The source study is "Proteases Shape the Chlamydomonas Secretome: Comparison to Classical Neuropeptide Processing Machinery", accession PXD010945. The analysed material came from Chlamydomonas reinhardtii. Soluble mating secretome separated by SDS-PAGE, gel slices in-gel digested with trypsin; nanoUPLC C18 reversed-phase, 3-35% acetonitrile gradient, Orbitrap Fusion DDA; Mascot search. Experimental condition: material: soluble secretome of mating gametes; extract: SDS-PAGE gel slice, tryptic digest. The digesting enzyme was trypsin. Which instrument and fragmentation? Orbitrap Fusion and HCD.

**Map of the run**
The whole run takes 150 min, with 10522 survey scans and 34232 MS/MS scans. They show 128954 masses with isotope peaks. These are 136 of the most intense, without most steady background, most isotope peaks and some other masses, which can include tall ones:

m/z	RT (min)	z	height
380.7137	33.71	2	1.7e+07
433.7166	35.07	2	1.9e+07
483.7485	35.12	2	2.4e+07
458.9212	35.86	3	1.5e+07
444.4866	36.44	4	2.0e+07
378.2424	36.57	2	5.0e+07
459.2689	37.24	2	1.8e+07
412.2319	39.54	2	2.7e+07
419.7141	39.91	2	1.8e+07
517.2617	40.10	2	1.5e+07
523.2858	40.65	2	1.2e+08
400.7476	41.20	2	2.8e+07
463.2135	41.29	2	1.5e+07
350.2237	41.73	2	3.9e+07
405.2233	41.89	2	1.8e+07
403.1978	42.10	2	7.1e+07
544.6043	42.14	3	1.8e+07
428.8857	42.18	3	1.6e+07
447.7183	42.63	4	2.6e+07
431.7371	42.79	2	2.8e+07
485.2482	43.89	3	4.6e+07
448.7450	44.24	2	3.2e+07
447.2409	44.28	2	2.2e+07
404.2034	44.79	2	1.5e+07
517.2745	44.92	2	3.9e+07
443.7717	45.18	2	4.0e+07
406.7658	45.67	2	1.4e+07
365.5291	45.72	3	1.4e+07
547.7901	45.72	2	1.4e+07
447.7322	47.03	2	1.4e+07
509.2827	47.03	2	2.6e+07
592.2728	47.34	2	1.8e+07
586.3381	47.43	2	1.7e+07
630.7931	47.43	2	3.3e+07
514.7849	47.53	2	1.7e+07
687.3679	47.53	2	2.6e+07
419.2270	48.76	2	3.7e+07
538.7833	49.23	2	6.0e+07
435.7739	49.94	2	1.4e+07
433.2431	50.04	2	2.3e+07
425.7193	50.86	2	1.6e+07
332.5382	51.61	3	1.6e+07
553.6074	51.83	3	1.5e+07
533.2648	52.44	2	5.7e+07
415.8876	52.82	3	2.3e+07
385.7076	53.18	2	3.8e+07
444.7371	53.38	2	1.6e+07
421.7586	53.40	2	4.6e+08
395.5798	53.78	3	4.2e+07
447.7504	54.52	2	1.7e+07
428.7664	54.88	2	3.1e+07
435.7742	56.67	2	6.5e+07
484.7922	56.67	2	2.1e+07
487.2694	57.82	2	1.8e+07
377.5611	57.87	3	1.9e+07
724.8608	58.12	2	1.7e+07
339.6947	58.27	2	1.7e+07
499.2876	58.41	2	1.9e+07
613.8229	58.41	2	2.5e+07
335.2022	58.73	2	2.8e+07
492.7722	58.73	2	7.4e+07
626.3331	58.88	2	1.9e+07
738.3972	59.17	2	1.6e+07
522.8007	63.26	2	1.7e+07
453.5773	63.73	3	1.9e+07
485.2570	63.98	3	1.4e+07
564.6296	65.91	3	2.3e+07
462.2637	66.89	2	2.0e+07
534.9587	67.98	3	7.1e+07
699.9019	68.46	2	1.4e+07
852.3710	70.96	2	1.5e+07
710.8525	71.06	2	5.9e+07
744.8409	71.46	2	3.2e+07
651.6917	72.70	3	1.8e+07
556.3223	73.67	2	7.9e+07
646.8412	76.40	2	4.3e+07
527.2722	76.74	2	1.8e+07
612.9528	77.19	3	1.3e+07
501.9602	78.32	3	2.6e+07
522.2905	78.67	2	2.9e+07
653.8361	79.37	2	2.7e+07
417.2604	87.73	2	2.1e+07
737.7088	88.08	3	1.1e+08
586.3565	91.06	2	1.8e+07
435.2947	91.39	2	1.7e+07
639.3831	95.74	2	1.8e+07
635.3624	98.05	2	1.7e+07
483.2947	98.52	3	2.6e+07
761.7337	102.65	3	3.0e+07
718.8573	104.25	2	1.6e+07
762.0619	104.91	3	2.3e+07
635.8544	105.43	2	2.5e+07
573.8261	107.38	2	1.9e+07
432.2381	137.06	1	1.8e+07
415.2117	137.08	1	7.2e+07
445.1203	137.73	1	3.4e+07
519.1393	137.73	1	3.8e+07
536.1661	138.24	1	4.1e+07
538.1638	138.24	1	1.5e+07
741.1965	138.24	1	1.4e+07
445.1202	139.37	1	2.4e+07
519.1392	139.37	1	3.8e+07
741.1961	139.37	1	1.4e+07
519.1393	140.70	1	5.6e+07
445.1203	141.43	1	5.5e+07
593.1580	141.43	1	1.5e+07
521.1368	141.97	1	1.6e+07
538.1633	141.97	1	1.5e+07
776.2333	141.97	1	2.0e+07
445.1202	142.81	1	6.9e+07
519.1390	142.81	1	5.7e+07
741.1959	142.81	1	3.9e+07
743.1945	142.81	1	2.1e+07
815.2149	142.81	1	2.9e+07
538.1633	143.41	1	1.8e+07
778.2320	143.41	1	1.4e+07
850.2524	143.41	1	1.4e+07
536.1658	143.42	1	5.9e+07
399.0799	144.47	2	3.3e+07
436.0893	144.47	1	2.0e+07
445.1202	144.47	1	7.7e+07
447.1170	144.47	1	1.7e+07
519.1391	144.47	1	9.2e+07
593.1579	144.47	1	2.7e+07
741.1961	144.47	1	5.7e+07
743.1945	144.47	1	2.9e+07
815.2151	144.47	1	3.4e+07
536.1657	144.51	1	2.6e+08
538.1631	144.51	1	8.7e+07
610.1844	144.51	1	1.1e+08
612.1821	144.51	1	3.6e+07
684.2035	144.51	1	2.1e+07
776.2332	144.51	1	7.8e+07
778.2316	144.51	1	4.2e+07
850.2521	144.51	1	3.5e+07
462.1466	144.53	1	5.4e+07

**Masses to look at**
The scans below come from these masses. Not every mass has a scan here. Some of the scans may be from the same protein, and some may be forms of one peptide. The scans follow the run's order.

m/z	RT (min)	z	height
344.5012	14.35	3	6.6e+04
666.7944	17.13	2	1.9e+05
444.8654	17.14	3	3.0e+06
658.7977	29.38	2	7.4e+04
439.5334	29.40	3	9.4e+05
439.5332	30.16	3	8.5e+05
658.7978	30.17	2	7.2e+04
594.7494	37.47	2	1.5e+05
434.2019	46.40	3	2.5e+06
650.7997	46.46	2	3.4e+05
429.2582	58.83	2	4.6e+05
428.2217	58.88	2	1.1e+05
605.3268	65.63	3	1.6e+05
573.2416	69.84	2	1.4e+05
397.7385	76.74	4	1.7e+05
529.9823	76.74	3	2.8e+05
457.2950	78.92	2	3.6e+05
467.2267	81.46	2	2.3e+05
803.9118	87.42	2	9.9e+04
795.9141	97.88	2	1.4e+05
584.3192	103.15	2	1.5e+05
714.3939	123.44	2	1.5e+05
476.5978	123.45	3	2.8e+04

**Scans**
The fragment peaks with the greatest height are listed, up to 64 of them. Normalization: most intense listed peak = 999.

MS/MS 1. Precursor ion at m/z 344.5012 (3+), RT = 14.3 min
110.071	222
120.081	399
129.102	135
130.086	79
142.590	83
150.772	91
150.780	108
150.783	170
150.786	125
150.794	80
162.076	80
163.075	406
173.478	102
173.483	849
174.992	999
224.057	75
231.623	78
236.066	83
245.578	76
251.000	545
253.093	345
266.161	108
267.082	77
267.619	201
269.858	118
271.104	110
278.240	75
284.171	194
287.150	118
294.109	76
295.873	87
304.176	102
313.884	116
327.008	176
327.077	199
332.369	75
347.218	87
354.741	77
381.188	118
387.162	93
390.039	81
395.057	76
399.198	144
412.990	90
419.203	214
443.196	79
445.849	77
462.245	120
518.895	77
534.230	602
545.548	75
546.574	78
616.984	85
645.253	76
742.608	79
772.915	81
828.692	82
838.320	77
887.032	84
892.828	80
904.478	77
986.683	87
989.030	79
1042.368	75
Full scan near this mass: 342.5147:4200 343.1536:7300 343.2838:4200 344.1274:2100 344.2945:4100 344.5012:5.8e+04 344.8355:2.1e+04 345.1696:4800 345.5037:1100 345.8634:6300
Ions assigned:
* 284.17 = y2+
* 142.59 = y2++
* 399.20 = y3+
* 304.18 = b2+
* 419.20 = b3+
* 534.23 = b4+
* 267.62 = b4++
* 443.20 = b7++
* 129.10 = y1-H2O+
* 130.09 = y1-NH3+
* 266.16 = y2-H2O+
* 381.19 = y3-H2O+
* 287.15 = b2-NH3+
* 387.16 = int. RDD
* 110.07 = immonium H
* 120.08 = immonium F
Best hit: FRDDVDHK [confident, 99%]
From: Alpha-amylase (CHLRE_08g385500v5, A0A2K3DID5)

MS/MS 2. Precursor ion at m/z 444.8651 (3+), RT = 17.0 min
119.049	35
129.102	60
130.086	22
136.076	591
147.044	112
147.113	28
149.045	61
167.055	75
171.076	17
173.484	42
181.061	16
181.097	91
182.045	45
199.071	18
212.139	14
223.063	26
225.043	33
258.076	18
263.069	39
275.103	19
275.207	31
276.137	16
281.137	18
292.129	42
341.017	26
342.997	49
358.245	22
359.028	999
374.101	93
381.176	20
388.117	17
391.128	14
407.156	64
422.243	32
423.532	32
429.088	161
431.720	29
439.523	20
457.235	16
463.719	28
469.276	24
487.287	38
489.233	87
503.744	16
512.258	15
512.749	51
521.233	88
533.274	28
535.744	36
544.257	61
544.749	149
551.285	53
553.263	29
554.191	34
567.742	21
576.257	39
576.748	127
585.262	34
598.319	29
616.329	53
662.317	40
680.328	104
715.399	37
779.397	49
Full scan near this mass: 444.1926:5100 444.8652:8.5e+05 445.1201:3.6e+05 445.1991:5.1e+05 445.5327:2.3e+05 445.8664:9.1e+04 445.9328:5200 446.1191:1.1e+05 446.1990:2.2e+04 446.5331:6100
Ions assigned:
* 147.11 = y1+
* 275.21 = y2+
* 422.24 = y3+
* 551.29 = y4+
* 680.33 = y5+
* 779.40 = y6+
* 463.72 = y7++
* 521.23 = y8++
* 585.26 = y9++
* 292.13 = b2+
* 407.16 = b3+
* 554.19 = b4+
* 129.10 = y1-H2O+
* 130.09 = y1-NH3+
* 358.25 = y3-CH4SO+
* 487.29 = y4-CH4SO+
* 533.27 = y4-H2O+
* 616.33 = y5-CH4SO+
* 662.32 = y5-H2O+
* 715.40 = y6-CH4SO+
* 431.72 = y7-CH4SO++
* 489.23 = y8-CH4SO++
* 553.26 = y9-CH4SO++
* 576.26 = y9-H2O++
* 576.75 = y9-NH3++
* 275.10 = b2-NH3+
* 423.53 = prec-CH4SO+++
* 391.13 = int. QDM[Oxidation]
* 136.08 = immonium Y
Best hit: YQDM[Oxidation]VEEM[Oxidation]KK [confident, 99%]
From: 14-3-3-like protein (erb14, Q7X7A7)

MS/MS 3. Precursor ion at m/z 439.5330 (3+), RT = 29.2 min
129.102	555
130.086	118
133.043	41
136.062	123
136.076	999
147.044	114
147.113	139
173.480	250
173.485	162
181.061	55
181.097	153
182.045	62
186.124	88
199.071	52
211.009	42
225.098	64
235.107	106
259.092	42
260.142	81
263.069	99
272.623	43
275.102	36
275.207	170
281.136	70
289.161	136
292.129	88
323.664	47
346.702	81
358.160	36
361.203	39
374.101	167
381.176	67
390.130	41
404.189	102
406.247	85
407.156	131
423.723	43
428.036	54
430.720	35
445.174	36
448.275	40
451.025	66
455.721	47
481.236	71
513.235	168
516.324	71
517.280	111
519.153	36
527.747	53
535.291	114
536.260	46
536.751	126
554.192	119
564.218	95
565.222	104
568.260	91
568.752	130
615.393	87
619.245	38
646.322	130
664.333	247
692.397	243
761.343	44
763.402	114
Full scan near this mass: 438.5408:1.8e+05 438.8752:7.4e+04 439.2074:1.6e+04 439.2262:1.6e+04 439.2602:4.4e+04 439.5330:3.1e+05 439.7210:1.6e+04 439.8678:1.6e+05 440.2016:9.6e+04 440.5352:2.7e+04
Compared with scan 2, the neutral mass is about 16.00 Da lighter. Shared peaks include that scan's b2+, b3+, b4+, y1+ and y2+. Shifted by that mass, divided by the ion's charge: that scan's y3+ to 406.25, y4+ to 535.29, y5+ to 664.33, y6+ to 763.40, y7++ to 455.72.
Ions assigned:
* 147.11 = y1+
* 275.21 = y2+
* 406.25 = y3+
* 535.29 = y4+
* 664.33 = y5+
* 763.40 = y6+
* 455.72 = y7++
* 513.24 = y8++
* 292.13 = b2+
* 407.16 = b3+
* 554.19 = b4+
* 129.10 = y1-H2O+
* 130.09 = y1-NH3+
* 517.28 = y4-H2O+
* 646.32 = y5-H2O+
* 323.66 = y5-H2O++
* 423.72 = y7-CH4SO++
* 481.24 = y8-CH4SO++
* 568.26 = y9-H2O++
* 568.75 = y9-NH3++
* 275.10 = b2-NH3+
* 390.13 = b3-NH3+
* 259.09 = int. EE
* 260.14 = int. MK
* 263.07 = int. DM[Oxidation]
* 358.16 = int. VEE
* 136.08 = immonium Y
Best hit: YQDM[Oxidation]VEEMKK [confident, 99%]
From: 14-3-3-like protein (erb14, Q7X7A7)

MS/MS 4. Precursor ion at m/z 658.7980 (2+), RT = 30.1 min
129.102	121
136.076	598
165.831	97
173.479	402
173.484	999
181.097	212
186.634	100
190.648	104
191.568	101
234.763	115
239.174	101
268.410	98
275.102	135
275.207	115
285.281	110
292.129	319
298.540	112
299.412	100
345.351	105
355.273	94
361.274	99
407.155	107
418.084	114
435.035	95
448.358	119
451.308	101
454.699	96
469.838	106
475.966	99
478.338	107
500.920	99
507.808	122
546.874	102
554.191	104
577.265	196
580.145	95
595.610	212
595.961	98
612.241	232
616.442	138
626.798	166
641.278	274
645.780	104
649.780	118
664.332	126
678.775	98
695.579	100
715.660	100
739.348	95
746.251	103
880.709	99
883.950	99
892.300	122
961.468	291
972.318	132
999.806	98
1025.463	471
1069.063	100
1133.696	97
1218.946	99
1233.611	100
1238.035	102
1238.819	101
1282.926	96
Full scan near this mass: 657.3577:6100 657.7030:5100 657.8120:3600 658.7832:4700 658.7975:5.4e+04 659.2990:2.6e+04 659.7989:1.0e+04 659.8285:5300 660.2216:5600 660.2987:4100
Same neutral mass as scan 3, at another charge. The peaks in common include that scan's b2+, b3+, b4+, y2+ and y5+.
Ions assigned:
* 275.21 = y2+
* 664.33 = y5+
* 1025.46 = y8+
* 577.27 = y9++
* 292.13 = b2+
* 407.16 = b3+
* 554.19 = b4+
* 129.10 = y1-H2O+
* 961.47 = y8-CH4SO+
* 275.10 = b2-NH3+
* 626.80 = prec-CH4SO++
* 136.08 = immonium Y
Best hit: YQDM[Oxidation]VEEMKK [confident, 99%]
From: 14-3-3-like protein (erb14, Q7X7A7)

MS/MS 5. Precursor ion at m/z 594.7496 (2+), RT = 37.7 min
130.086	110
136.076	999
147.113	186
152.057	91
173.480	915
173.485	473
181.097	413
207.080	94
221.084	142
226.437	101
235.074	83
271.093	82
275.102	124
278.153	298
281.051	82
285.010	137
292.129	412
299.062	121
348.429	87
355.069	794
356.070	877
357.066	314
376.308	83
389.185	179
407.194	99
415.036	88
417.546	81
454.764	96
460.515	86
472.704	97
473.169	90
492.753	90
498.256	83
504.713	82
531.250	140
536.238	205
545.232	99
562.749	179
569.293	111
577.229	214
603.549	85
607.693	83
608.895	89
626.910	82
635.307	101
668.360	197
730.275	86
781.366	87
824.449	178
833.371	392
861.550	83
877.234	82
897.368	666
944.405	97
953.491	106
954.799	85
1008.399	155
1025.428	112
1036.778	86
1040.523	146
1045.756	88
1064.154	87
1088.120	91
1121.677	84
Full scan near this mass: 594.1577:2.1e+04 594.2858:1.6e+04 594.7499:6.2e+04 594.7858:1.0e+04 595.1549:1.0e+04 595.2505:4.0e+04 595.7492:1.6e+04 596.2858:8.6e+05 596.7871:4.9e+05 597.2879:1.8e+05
Compared with scan 3, this peptide measures about 128.09 Da lighter. Recurring here: scan 3's b2+ and y1+. Moved by the same mass: scan 3's y3+ to 278.15 (y2+ here), y4+ to 407.19 (y3+ here), y5+ to 536.24 (y4+ here), y6+ to 635.31 (y5+ here).
Ions assigned:
* 147.11 = y1+
* 278.15 = y2+
* 407.19 = y3+
* 536.24 = y4+
* 635.31 = y5+
* 897.37 = y7+
* 1025.43 = y8+
* 292.13 = b2+
* 130.09 = y1-NH3+
* 389.19 = y3-H2O+
* 833.37 = y7-CH4SO+
* 1008.40 = y8-NH3+
* 275.10 = b2-NH3+
* 562.75 = prec-CH4SO++
* 136.08 = immonium Y
Best hit: YQDM[Oxidation]VEEMK [confident, 99%]
From: 14-3-3-like protein (erb14, Q7X7A7)
Likely co-fragmented peptide: M[Oxidation]SEGVVATSYK (2+, m/z 594.29): b2+ 235.07, y4+ 498.26, y5+ 569.29, y6+ 668.36, y8+ 824.45, y9+ 953.49, y10+ 1040.52

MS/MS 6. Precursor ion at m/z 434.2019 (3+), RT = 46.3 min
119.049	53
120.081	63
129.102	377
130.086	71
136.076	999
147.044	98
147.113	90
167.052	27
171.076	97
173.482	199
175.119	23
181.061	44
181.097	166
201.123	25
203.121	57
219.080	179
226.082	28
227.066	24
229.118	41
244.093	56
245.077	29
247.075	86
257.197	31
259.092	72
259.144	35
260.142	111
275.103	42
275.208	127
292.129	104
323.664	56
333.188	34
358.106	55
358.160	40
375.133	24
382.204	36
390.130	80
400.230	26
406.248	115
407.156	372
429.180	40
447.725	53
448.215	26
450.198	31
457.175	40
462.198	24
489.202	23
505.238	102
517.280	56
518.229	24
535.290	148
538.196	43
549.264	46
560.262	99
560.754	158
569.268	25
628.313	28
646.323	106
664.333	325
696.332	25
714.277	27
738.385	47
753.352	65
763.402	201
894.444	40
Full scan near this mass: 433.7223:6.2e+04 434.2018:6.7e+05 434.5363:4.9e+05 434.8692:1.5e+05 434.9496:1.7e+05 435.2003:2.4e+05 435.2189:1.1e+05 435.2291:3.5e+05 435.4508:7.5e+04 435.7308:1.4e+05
Against scan 3, this peptide measures about 15.99 Da lighter. The peaks in common include scan 3's b2+, b3+, y1+, y2+, y3+, y4+, y5+ and y6+. Shifted by that mass, divided by the ion's charge: that scan's b4+ to 538.20, y7++ to 447.73, y8++ to 505.24.
Ions assigned:
* 147.11 = y1+
* 275.21 = y2+
* 406.25 = y3+
* 535.29 = y4+
* 664.33 = y5+
* 763.40 = y6+
* 382.20 = y6++
* 894.44 = y7+
* 447.73 = y7++
* 505.24 = y8++
* 569.27 = y9++
* 292.13 = b2+
* 407.16 = b3+
* 538.20 = b4+
* 129.10 = y1-H2O+
* 130.09 = y1-NH3+
* 257.20 = y2-H2O+
* 517.28 = y4-H2O+
* 259.14 = y4-H2O++
* 646.32 = y5-H2O+
* 323.66 = y5-H2O++
* 560.26 = y9-H2O++
* 560.75 = y9-NH3++
* 275.10 = b2-NH3+
* 390.13 = b3-NH3+
* 201.12 = int. VE-CO
* 219.08 = int. DM-CO
* 229.12 = int. VE
* 244.09 = int. QD
* 247.08 = int. DM
* 259.09 = int. EE
* 260.14 = int. MK
* 358.16 = int. VEE
* 375.13 = int. QDM
* 489.20 = int. MVEE
* 518.23 = int. EEMK
* 136.08 = immonium Y
Best hit: YQDMVEEMKK [confident, 99%]
From: 14-3-3-like protein (erb14, Q7X7A7)

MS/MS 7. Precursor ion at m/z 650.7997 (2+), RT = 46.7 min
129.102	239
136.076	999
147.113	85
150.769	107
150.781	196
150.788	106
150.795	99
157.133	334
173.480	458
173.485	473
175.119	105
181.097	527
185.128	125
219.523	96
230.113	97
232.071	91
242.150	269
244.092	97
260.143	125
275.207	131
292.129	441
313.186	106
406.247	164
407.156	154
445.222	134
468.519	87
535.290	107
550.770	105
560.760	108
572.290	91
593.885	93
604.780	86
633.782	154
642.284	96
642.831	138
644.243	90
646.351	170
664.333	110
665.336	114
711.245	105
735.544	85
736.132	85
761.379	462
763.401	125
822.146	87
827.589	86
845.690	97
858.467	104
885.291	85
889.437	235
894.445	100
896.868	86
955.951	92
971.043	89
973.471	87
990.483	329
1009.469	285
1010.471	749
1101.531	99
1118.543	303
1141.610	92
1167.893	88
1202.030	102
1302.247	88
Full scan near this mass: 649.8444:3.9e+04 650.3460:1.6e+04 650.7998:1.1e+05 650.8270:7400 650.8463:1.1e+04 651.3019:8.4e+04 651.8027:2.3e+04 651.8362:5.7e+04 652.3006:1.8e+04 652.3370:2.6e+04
The same neutral mass as scan 6, at another charge and at about the same time. Recurring here: scan 6's b3+, y1+, y2+, y3+, y4+, y5+, y6+ and y7+.
Ions assigned:
* 147.11 = y1+
* 275.21 = y2+
* 406.25 = y3+
* 535.29 = y4+
* 664.33 = y5+
* 763.40 = y6+
* 894.45 = y7+
* 1009.47 = y8+
* 292.13 = b2+
* 407.16 = b3+
* 129.10 = y1-H2O+
* 642.28 = prec-NH3++
* 136.08 = immonium Y
Best hit: YQDMVEEMKK [confident, 99%]
From: 14-3-3-like protein (erb14, Q7X7A7)

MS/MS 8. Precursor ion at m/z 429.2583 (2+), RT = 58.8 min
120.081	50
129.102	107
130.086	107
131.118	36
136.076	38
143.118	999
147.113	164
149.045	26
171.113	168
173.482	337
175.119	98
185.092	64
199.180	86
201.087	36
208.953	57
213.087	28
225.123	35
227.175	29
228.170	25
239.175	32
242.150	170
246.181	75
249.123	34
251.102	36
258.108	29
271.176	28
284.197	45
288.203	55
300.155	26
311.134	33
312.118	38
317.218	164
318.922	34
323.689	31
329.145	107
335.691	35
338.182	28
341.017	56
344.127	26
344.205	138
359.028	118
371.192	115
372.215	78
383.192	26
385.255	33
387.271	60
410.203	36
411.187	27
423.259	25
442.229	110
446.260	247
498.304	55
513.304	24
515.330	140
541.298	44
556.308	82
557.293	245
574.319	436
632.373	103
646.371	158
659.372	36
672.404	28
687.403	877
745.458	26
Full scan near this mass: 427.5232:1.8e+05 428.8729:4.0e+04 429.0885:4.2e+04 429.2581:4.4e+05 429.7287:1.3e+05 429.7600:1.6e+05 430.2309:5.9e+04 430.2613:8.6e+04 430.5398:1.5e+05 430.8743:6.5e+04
Ions assigned:
* 147.11 = y1+
* 246.18 = y2+
* 317.22 = y3+
* 446.26 = y4+
* 574.32 = y5+
* 687.40 = y6+
* 344.21 = y6++
* 171.11 = b2+
* 284.20 = b3+
* 541.30 = b5+
* 129.10 = y1-H2O+
* 130.09 = y1-NH3+
* 228.17 = y2-H2O+
* 556.31 = y5-H2O+
* 557.29 = y5-NH3+
* 335.69 = y6-NH3++
* 143.12 = a2+
* 513.30 = a5+
* 199.18 = int. LL-CO
* 201.09 = int. EA
* 227.18 = int. LL
* 242.15 = int. LQ
* 258.11 = int. QE
* 300.16 = int. EAV
* 311.13 = int. QEA-H2O
* 329.15 = int. QEA
* 371.19 = int. LQE
* 442.23 = int. LQEA
Best hit: GLLQEAVK [confident, 99%]
From: Alpha-amylase (CHLRE_08g385500v5, A0A2K3DID5)

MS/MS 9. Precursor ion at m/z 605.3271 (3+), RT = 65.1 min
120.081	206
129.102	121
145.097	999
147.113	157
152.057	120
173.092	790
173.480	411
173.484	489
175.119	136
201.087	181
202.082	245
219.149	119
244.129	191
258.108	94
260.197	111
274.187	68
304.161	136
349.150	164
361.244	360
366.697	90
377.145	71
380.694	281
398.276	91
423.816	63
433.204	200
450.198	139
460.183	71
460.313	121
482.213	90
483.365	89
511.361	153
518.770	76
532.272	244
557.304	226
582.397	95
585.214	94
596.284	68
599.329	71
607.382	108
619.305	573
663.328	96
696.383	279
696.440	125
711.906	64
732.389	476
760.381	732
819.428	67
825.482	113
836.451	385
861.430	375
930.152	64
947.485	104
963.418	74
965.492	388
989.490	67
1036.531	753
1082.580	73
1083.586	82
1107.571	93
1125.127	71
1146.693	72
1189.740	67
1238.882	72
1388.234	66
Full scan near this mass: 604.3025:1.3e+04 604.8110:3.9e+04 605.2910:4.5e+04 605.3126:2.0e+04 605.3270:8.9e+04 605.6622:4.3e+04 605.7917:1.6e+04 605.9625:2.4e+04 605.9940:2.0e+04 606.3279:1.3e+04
Ions assigned:
* 175.12 = y1+
* 304.16 = y2+
* 433.20 = y3+
* 532.27 = y4+
* 619.31 = y5+
* 732.39 = y6+
* 366.70 = y6++
* 861.43 = y7+
* 989.49 = y8+
* 398.28 = b4+
* 511.36 = b5+
* 582.40 = b6+
* 696.44 = b7+
* 825.48 = b8+
* 1082.58 = b10+
* 483.37 = a5+
* 599.33 = prec-H2O+++
* 1083.59 = b10+ isotope
Best hit: KVAVLANEQELSVEER [confident, 99%]
From: 14-3-3-like protein (erb14, Q7X7A7)
Likely co-fragmented peptide: TAAENDFVTLK (2+, m/z 604.81): y1+ 147.11, b2+ 173.09, b3+ 244.13, y2+ 260.20, y3+ 361.24, y4+ 460.31, y5+ 607.38, y7+ 836.45, y8+ 965.49, y9+ 1036.53, y10+ 1107.57

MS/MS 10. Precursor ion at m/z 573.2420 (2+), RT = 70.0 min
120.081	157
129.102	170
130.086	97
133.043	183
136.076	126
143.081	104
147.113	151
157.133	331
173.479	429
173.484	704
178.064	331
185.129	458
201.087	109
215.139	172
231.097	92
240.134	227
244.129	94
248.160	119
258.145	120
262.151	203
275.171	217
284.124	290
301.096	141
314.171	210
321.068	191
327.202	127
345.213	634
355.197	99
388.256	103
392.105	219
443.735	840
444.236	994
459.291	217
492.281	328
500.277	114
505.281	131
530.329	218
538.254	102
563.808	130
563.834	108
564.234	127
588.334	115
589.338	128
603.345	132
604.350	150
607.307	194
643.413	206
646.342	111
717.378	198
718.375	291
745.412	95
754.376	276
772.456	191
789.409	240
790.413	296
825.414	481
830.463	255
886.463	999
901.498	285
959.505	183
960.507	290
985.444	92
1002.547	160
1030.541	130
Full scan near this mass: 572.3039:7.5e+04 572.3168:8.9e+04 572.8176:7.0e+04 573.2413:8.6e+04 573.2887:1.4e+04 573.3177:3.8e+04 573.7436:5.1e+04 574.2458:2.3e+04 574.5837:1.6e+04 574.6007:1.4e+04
Ions assigned:
* 147.11 = y1+
* 248.16 = y2+
* 345.21 = y3+
* 492.28 = y4+
* 607.31 = y5+
* 754.38 = y6+
* 825.41 = y7+
* 985.44 = y8+
* 321.07 = b2+
* 392.11 = b3+
* 129.10 = y1-H2O+
* 130.09 = y1-NH3+
* 327.20 = y3-H2O+
* 133.04 = a1+
* 564.23 = prec-H2O++
* 120.08 = immonium F
Best hit: C[Carbamidomethyl]C[Carbamidomethyl]AFDFPTK [confident, 99%]
From: Alpha-amylase (CHLRE_08g385500v5, A0A2K3DID5)
Likely co-fragmented peptide: LAELEEALQK (2+, m/z 572.32): b2+ 185.13, y2+ 275.17, b3+ 314.17, y3+ 388.26, y4+ 459.29, y5+ 588.33, y6+ 717.38, y7+ 830.46, y8+ 959.51, y9+ 1030.54

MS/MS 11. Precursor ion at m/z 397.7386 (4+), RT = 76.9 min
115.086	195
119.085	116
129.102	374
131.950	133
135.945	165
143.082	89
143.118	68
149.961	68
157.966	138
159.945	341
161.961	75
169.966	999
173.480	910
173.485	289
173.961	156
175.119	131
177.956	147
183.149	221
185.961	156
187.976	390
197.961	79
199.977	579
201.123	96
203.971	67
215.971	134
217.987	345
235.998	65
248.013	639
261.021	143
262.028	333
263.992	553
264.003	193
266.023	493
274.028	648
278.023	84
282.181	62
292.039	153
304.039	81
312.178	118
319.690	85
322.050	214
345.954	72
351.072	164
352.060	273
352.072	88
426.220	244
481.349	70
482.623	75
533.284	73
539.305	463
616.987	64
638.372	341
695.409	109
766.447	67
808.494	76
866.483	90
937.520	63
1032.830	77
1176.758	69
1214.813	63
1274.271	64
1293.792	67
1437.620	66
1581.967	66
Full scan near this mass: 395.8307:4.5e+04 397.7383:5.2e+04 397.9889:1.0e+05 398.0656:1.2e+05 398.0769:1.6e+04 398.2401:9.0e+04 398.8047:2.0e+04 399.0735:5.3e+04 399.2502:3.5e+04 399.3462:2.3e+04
Ions assigned:
* 175.12 = y1+
* 312.18 = y2+
* 426.22 = y3+
* 539.31 = y4+
* 638.37 = y5+
* 319.69 = y5++
* 866.48 = y7+
* 937.52 = y8+
* 482.62 = y13+++
* 143.08 = b2+
* 115.09 = a2+
Best hit: AAGIKPIADIVINHR [probable, 90%]
From: Alpha-amylase (CHLRE_08g385500v5, A0A2K3DID5)

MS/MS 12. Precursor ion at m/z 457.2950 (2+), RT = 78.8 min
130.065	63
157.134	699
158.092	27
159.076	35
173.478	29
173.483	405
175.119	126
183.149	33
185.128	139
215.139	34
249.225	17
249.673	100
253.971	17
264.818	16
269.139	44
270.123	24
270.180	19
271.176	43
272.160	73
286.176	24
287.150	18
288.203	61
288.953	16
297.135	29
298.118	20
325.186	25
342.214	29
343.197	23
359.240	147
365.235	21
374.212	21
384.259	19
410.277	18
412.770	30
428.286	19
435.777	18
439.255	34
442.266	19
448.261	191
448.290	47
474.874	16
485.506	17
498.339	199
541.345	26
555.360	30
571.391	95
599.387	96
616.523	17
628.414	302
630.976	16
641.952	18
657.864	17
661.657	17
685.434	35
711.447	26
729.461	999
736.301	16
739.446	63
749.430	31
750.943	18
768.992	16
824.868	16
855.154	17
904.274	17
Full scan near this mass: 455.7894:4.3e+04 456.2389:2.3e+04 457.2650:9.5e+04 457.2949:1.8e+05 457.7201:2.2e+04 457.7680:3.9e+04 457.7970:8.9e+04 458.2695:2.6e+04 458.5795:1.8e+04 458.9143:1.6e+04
Ions assigned:
* 175.12 = y1+
* 288.20 = y2+
* 359.24 = y3+
* 571.39 = y5+
* 628.41 = y6+
* 729.46 = y7+
* 365.24 = y7++
* 185.13 = b2+
* 286.18 = b3+
* 343.20 = b4+
* 158.09 = y1-NH3+
* 271.18 = y2-NH3+
* 342.21 = y3-NH3+
* 711.45 = y7-H2O+
* 412.77 = y8-H2O++
* 325.19 = b4-H2O+
* 157.13 = a2+
* 448.29 = prec-H2O++
* 159.08 = int. TG
* 215.14 = int. IT
* 270.18 = int. GLV
* 272.16 = int. ITG
Best hit: AITGLVALR [confident, 99%]
From: Alpha-amylase (CHLRE_08g385500v5, A0A2K3DID5)

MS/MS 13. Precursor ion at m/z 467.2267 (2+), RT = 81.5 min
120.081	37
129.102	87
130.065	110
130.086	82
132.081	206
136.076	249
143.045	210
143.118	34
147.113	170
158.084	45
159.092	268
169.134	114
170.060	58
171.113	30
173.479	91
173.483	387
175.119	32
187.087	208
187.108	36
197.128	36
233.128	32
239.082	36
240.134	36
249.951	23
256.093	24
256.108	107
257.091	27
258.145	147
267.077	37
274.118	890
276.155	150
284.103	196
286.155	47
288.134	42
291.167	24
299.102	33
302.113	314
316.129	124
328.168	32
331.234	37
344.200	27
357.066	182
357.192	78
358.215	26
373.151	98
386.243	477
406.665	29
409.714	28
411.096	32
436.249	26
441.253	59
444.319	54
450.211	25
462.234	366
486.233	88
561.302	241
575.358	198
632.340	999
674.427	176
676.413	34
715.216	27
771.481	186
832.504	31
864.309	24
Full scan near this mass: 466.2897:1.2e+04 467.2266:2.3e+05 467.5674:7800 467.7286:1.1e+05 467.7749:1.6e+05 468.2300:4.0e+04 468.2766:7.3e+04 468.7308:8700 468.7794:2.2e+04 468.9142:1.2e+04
Ions assigned:
* 147.11 = y1+
* 276.16 = y2+
* 462.23 = y3+
* 561.30 = y4+
* 632.34 = y5+
* 409.71 = y6++
* 302.11 = b2+
* 373.15 = b3+
* 129.10 = y1-H2O+
* 130.09 = y1-NH3+
* 258.15 = y2-H2O+
* 284.10 = b2-H2O+
* 274.12 = a2+
* 143.12 = int. AV-CO
* 171.11 = int. AV
* 286.16 = int. VW
* 288.13 = int. WE-CO
* 316.13 = int. WE
* 357.19 = int. WAV
* 486.23 = int. AVWE
* 159.09 = immonium W
Best hit: DWAVWEK [confident, 99%]
From: Alpha-amylase (CHLRE_08g385500v5, A0A2K3DID5)
Likely co-fragmented peptide: YPVMLLAK (2+, m/z 467.77): y3+ 331.23, y4+ 444.32, y5+ 575.36, y6+ 674.43, y7+ 771.48

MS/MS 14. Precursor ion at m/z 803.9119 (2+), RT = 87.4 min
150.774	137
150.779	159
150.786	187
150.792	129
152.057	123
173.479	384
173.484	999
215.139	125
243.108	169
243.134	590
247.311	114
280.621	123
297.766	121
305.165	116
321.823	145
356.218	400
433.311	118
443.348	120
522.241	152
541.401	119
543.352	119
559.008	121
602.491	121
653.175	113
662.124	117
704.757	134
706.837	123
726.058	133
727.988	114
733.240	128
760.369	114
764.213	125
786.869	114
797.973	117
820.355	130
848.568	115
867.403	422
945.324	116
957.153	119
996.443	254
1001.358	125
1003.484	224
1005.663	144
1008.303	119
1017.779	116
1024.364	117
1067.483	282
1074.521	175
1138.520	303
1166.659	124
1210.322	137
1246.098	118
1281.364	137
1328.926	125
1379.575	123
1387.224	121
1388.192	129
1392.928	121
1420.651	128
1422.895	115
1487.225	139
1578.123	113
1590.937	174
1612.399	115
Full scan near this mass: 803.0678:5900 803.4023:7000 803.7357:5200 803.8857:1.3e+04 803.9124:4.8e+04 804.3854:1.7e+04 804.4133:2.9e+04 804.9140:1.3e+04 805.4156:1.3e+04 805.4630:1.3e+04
Ions assigned:
* 867.40 = y7+
* 996.44 = y8+
* 1067.48 = y9+
* 1138.52 = y10+
* 243.13 = b2+
* 356.22 = b3+
* 1003.48 = y9-CH4SO+
* 1074.52 = y10-CH4SO+
* 215.14 = a2+
Best hit: LEILAAEPDM[Oxidation]YVAR [probable, 90%]
From: Alpha-amylase (CHLRE_08g385500v5, A0A2K3DID5)

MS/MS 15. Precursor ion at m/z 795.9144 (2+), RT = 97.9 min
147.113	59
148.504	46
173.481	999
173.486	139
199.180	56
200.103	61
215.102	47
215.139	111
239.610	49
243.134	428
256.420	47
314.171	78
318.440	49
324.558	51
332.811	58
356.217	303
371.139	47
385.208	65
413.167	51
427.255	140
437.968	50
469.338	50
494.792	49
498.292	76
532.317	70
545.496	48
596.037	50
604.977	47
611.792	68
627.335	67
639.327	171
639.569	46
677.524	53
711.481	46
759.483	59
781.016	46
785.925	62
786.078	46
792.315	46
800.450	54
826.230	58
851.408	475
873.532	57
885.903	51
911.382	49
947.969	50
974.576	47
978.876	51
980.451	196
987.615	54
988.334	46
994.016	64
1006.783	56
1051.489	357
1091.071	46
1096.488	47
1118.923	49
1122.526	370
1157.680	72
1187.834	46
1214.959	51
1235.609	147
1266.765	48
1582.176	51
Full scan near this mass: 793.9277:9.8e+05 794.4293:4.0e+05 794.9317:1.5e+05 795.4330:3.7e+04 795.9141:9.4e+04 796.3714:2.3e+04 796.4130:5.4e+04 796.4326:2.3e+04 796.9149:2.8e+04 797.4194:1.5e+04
Against scan 14, this peptide measures about 15.99 Da lighter. The peaks in common include that scan's b2+ and b3+. Moved by the same mass: that scan's y7+ to 851.41, y8+ to 980.45, y9+ to 1051.49, y10+ to 1122.53.
Ions assigned:
* 639.33 = y5+
* 851.41 = y7+
* 980.45 = y8+
* 1051.49 = y9+
* 1122.53 = y10+
* 1235.61 = y11+
* 243.13 = b2+
* 356.22 = b3+
* 215.14 = a2+
* 385.21 = int. LAAE
* 413.17 = int. AEPD
* 427.26 = int. EILA
Best hit: LEILAAEPDMYVAR [confident, 99%]
From: Alpha-amylase (CHLRE_08g385500v5, A0A2K3DID5)

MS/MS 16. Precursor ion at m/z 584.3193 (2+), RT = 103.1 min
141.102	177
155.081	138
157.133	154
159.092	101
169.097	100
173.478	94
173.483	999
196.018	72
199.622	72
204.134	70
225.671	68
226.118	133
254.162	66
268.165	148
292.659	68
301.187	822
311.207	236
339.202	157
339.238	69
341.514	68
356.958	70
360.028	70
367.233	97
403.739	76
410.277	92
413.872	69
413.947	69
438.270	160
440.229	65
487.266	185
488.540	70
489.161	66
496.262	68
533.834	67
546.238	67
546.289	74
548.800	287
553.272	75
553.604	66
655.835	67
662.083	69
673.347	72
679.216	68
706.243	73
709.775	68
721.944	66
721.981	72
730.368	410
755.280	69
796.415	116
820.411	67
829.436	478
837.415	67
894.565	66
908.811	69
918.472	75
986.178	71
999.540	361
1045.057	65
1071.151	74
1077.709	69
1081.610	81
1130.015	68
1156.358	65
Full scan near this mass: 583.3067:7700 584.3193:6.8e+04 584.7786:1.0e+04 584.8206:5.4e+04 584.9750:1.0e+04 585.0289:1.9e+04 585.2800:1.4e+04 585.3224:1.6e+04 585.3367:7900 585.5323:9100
Ions assigned:
* 204.13 = y2+
* 301.19 = y3+
* 487.27 = y4+
* 673.35 = y5+
* 730.37 = y6+
* 829.44 = y7+
* 999.54 = y9+
* 548.80 = y10++
* 169.10 = b2+
* 226.12 = b3+
* 339.20 = b4+
* 438.27 = b5+
* 141.10 = a2+
* 311.21 = a4+
* 410.28 = a5+
* 155.08 = int. PG
* 268.17 = int. PGL
* 367.23 = int. PGLV
* 159.09 = immonium W
Best hit: APGLVGWWPGK [confident, 99%]
From: Alpha-amylase (CHLRE_08g385500v5, A0A2K3DID5)

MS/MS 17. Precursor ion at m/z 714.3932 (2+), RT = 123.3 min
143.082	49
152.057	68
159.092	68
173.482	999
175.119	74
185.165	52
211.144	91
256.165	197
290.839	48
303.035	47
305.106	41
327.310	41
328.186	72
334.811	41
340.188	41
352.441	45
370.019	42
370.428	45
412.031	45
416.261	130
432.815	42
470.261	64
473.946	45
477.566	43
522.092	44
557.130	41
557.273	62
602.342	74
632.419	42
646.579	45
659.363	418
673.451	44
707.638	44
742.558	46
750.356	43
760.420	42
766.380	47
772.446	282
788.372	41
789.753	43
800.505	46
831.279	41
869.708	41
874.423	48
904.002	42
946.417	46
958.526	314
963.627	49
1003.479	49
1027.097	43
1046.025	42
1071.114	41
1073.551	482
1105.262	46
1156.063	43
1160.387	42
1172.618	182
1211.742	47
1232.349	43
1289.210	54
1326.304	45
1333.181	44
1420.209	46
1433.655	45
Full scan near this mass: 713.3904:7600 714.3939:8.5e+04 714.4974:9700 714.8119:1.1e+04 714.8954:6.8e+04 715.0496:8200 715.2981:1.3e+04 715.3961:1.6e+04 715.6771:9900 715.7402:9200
Ions assigned:
* 175.12 = y1+
* 416.26 = y3+
* 602.34 = y4+
* 659.36 = y5+
* 772.45 = y6+
* 958.53 = y7+
* 1073.55 = y8+
* 1172.62 = y9+
* 143.08 = b2+
* 256.17 = b3+
* 470.26 = b5+
* 328.19 = int. LVD
* 159.09 = immonium W
Best hit: AALVDWLGWLQR [confident, 99%]
From: Alpha-amylase (CHLRE_08g385500v5, A0A2K3DID5)

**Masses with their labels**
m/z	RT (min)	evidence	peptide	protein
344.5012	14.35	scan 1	FRDDVDHK	Alpha-amylase (A0A2K3DID5)
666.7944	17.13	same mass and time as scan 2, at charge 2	YQDM[Oxidation]VEEM[Oxidation]KK	erb14
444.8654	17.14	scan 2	YQDM[Oxidation]VEEM[Oxidation]KK	erb14
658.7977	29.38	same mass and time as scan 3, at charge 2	YQDM[Oxidation]VEEMKK	erb14
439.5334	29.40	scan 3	YQDM[Oxidation]VEEMKK	erb14
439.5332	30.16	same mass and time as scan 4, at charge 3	YQDM[Oxidation]VEEMKK	erb14
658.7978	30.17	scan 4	YQDM[Oxidation]VEEMKK	erb14
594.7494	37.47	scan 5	YQDM[Oxidation]VEEMK	erb14
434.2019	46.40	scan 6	YQDMVEEMKK	erb14
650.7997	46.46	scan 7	YQDMVEEMKK	erb14
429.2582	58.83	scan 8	GLLQEAVK	Alpha-amylase (A0A2K3DID5)
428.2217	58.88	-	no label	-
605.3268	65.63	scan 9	KVAVLANEQELSVEER	erb14
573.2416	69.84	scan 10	C[Carbamidomethyl]C[Carbamidomethyl]AFDFPTK	Alpha-amylase (A0A2K3DID5)
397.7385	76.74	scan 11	AAGIKPIADIVINHR	Alpha-amylase (A0A2K3DID5)
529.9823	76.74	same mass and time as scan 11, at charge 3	AAGIKPIADIVINHR	Alpha-amylase (A0A2K3DID5)
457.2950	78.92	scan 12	AITGLVALR	Alpha-amylase (A0A2K3DID5)
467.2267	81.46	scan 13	DWAVWEK	Alpha-amylase (A0A2K3DID5)
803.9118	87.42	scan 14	LEILAAEPDM[Oxidation]YVAR	Alpha-amylase (A0A2K3DID5)
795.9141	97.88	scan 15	LEILAAEPDMYVAR	Alpha-amylase (A0A2K3DID5)
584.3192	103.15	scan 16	APGLVGWWPGK	Alpha-amylase (A0A2K3DID5)
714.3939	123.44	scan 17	AALVDWLGWLQR	Alpha-amylase (A0A2K3DID5)
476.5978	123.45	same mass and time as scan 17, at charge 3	AALVDWLGWLQR	Alpha-amylase (A0A2K3DID5)

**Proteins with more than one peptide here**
- Scans 1, 8, 10, 11, 12, 13, 14, 15, 16 and 17: 9 peptides of Alpha-amylase (CHLRE_08g385500v5, A0A2K3DID5). These scans cover residues 75-89, 102-109, 154-165, 236-252, 266-276, 331-339, 350-363 and 397-403 of its 405 residues.
- Scans 2, 3, 4, 5, 6, 7 and 9: 3 peptides of 14-3-3-like protein (erb14, Q7X7A7). These scans cover residues 23-47 of its 247 residues.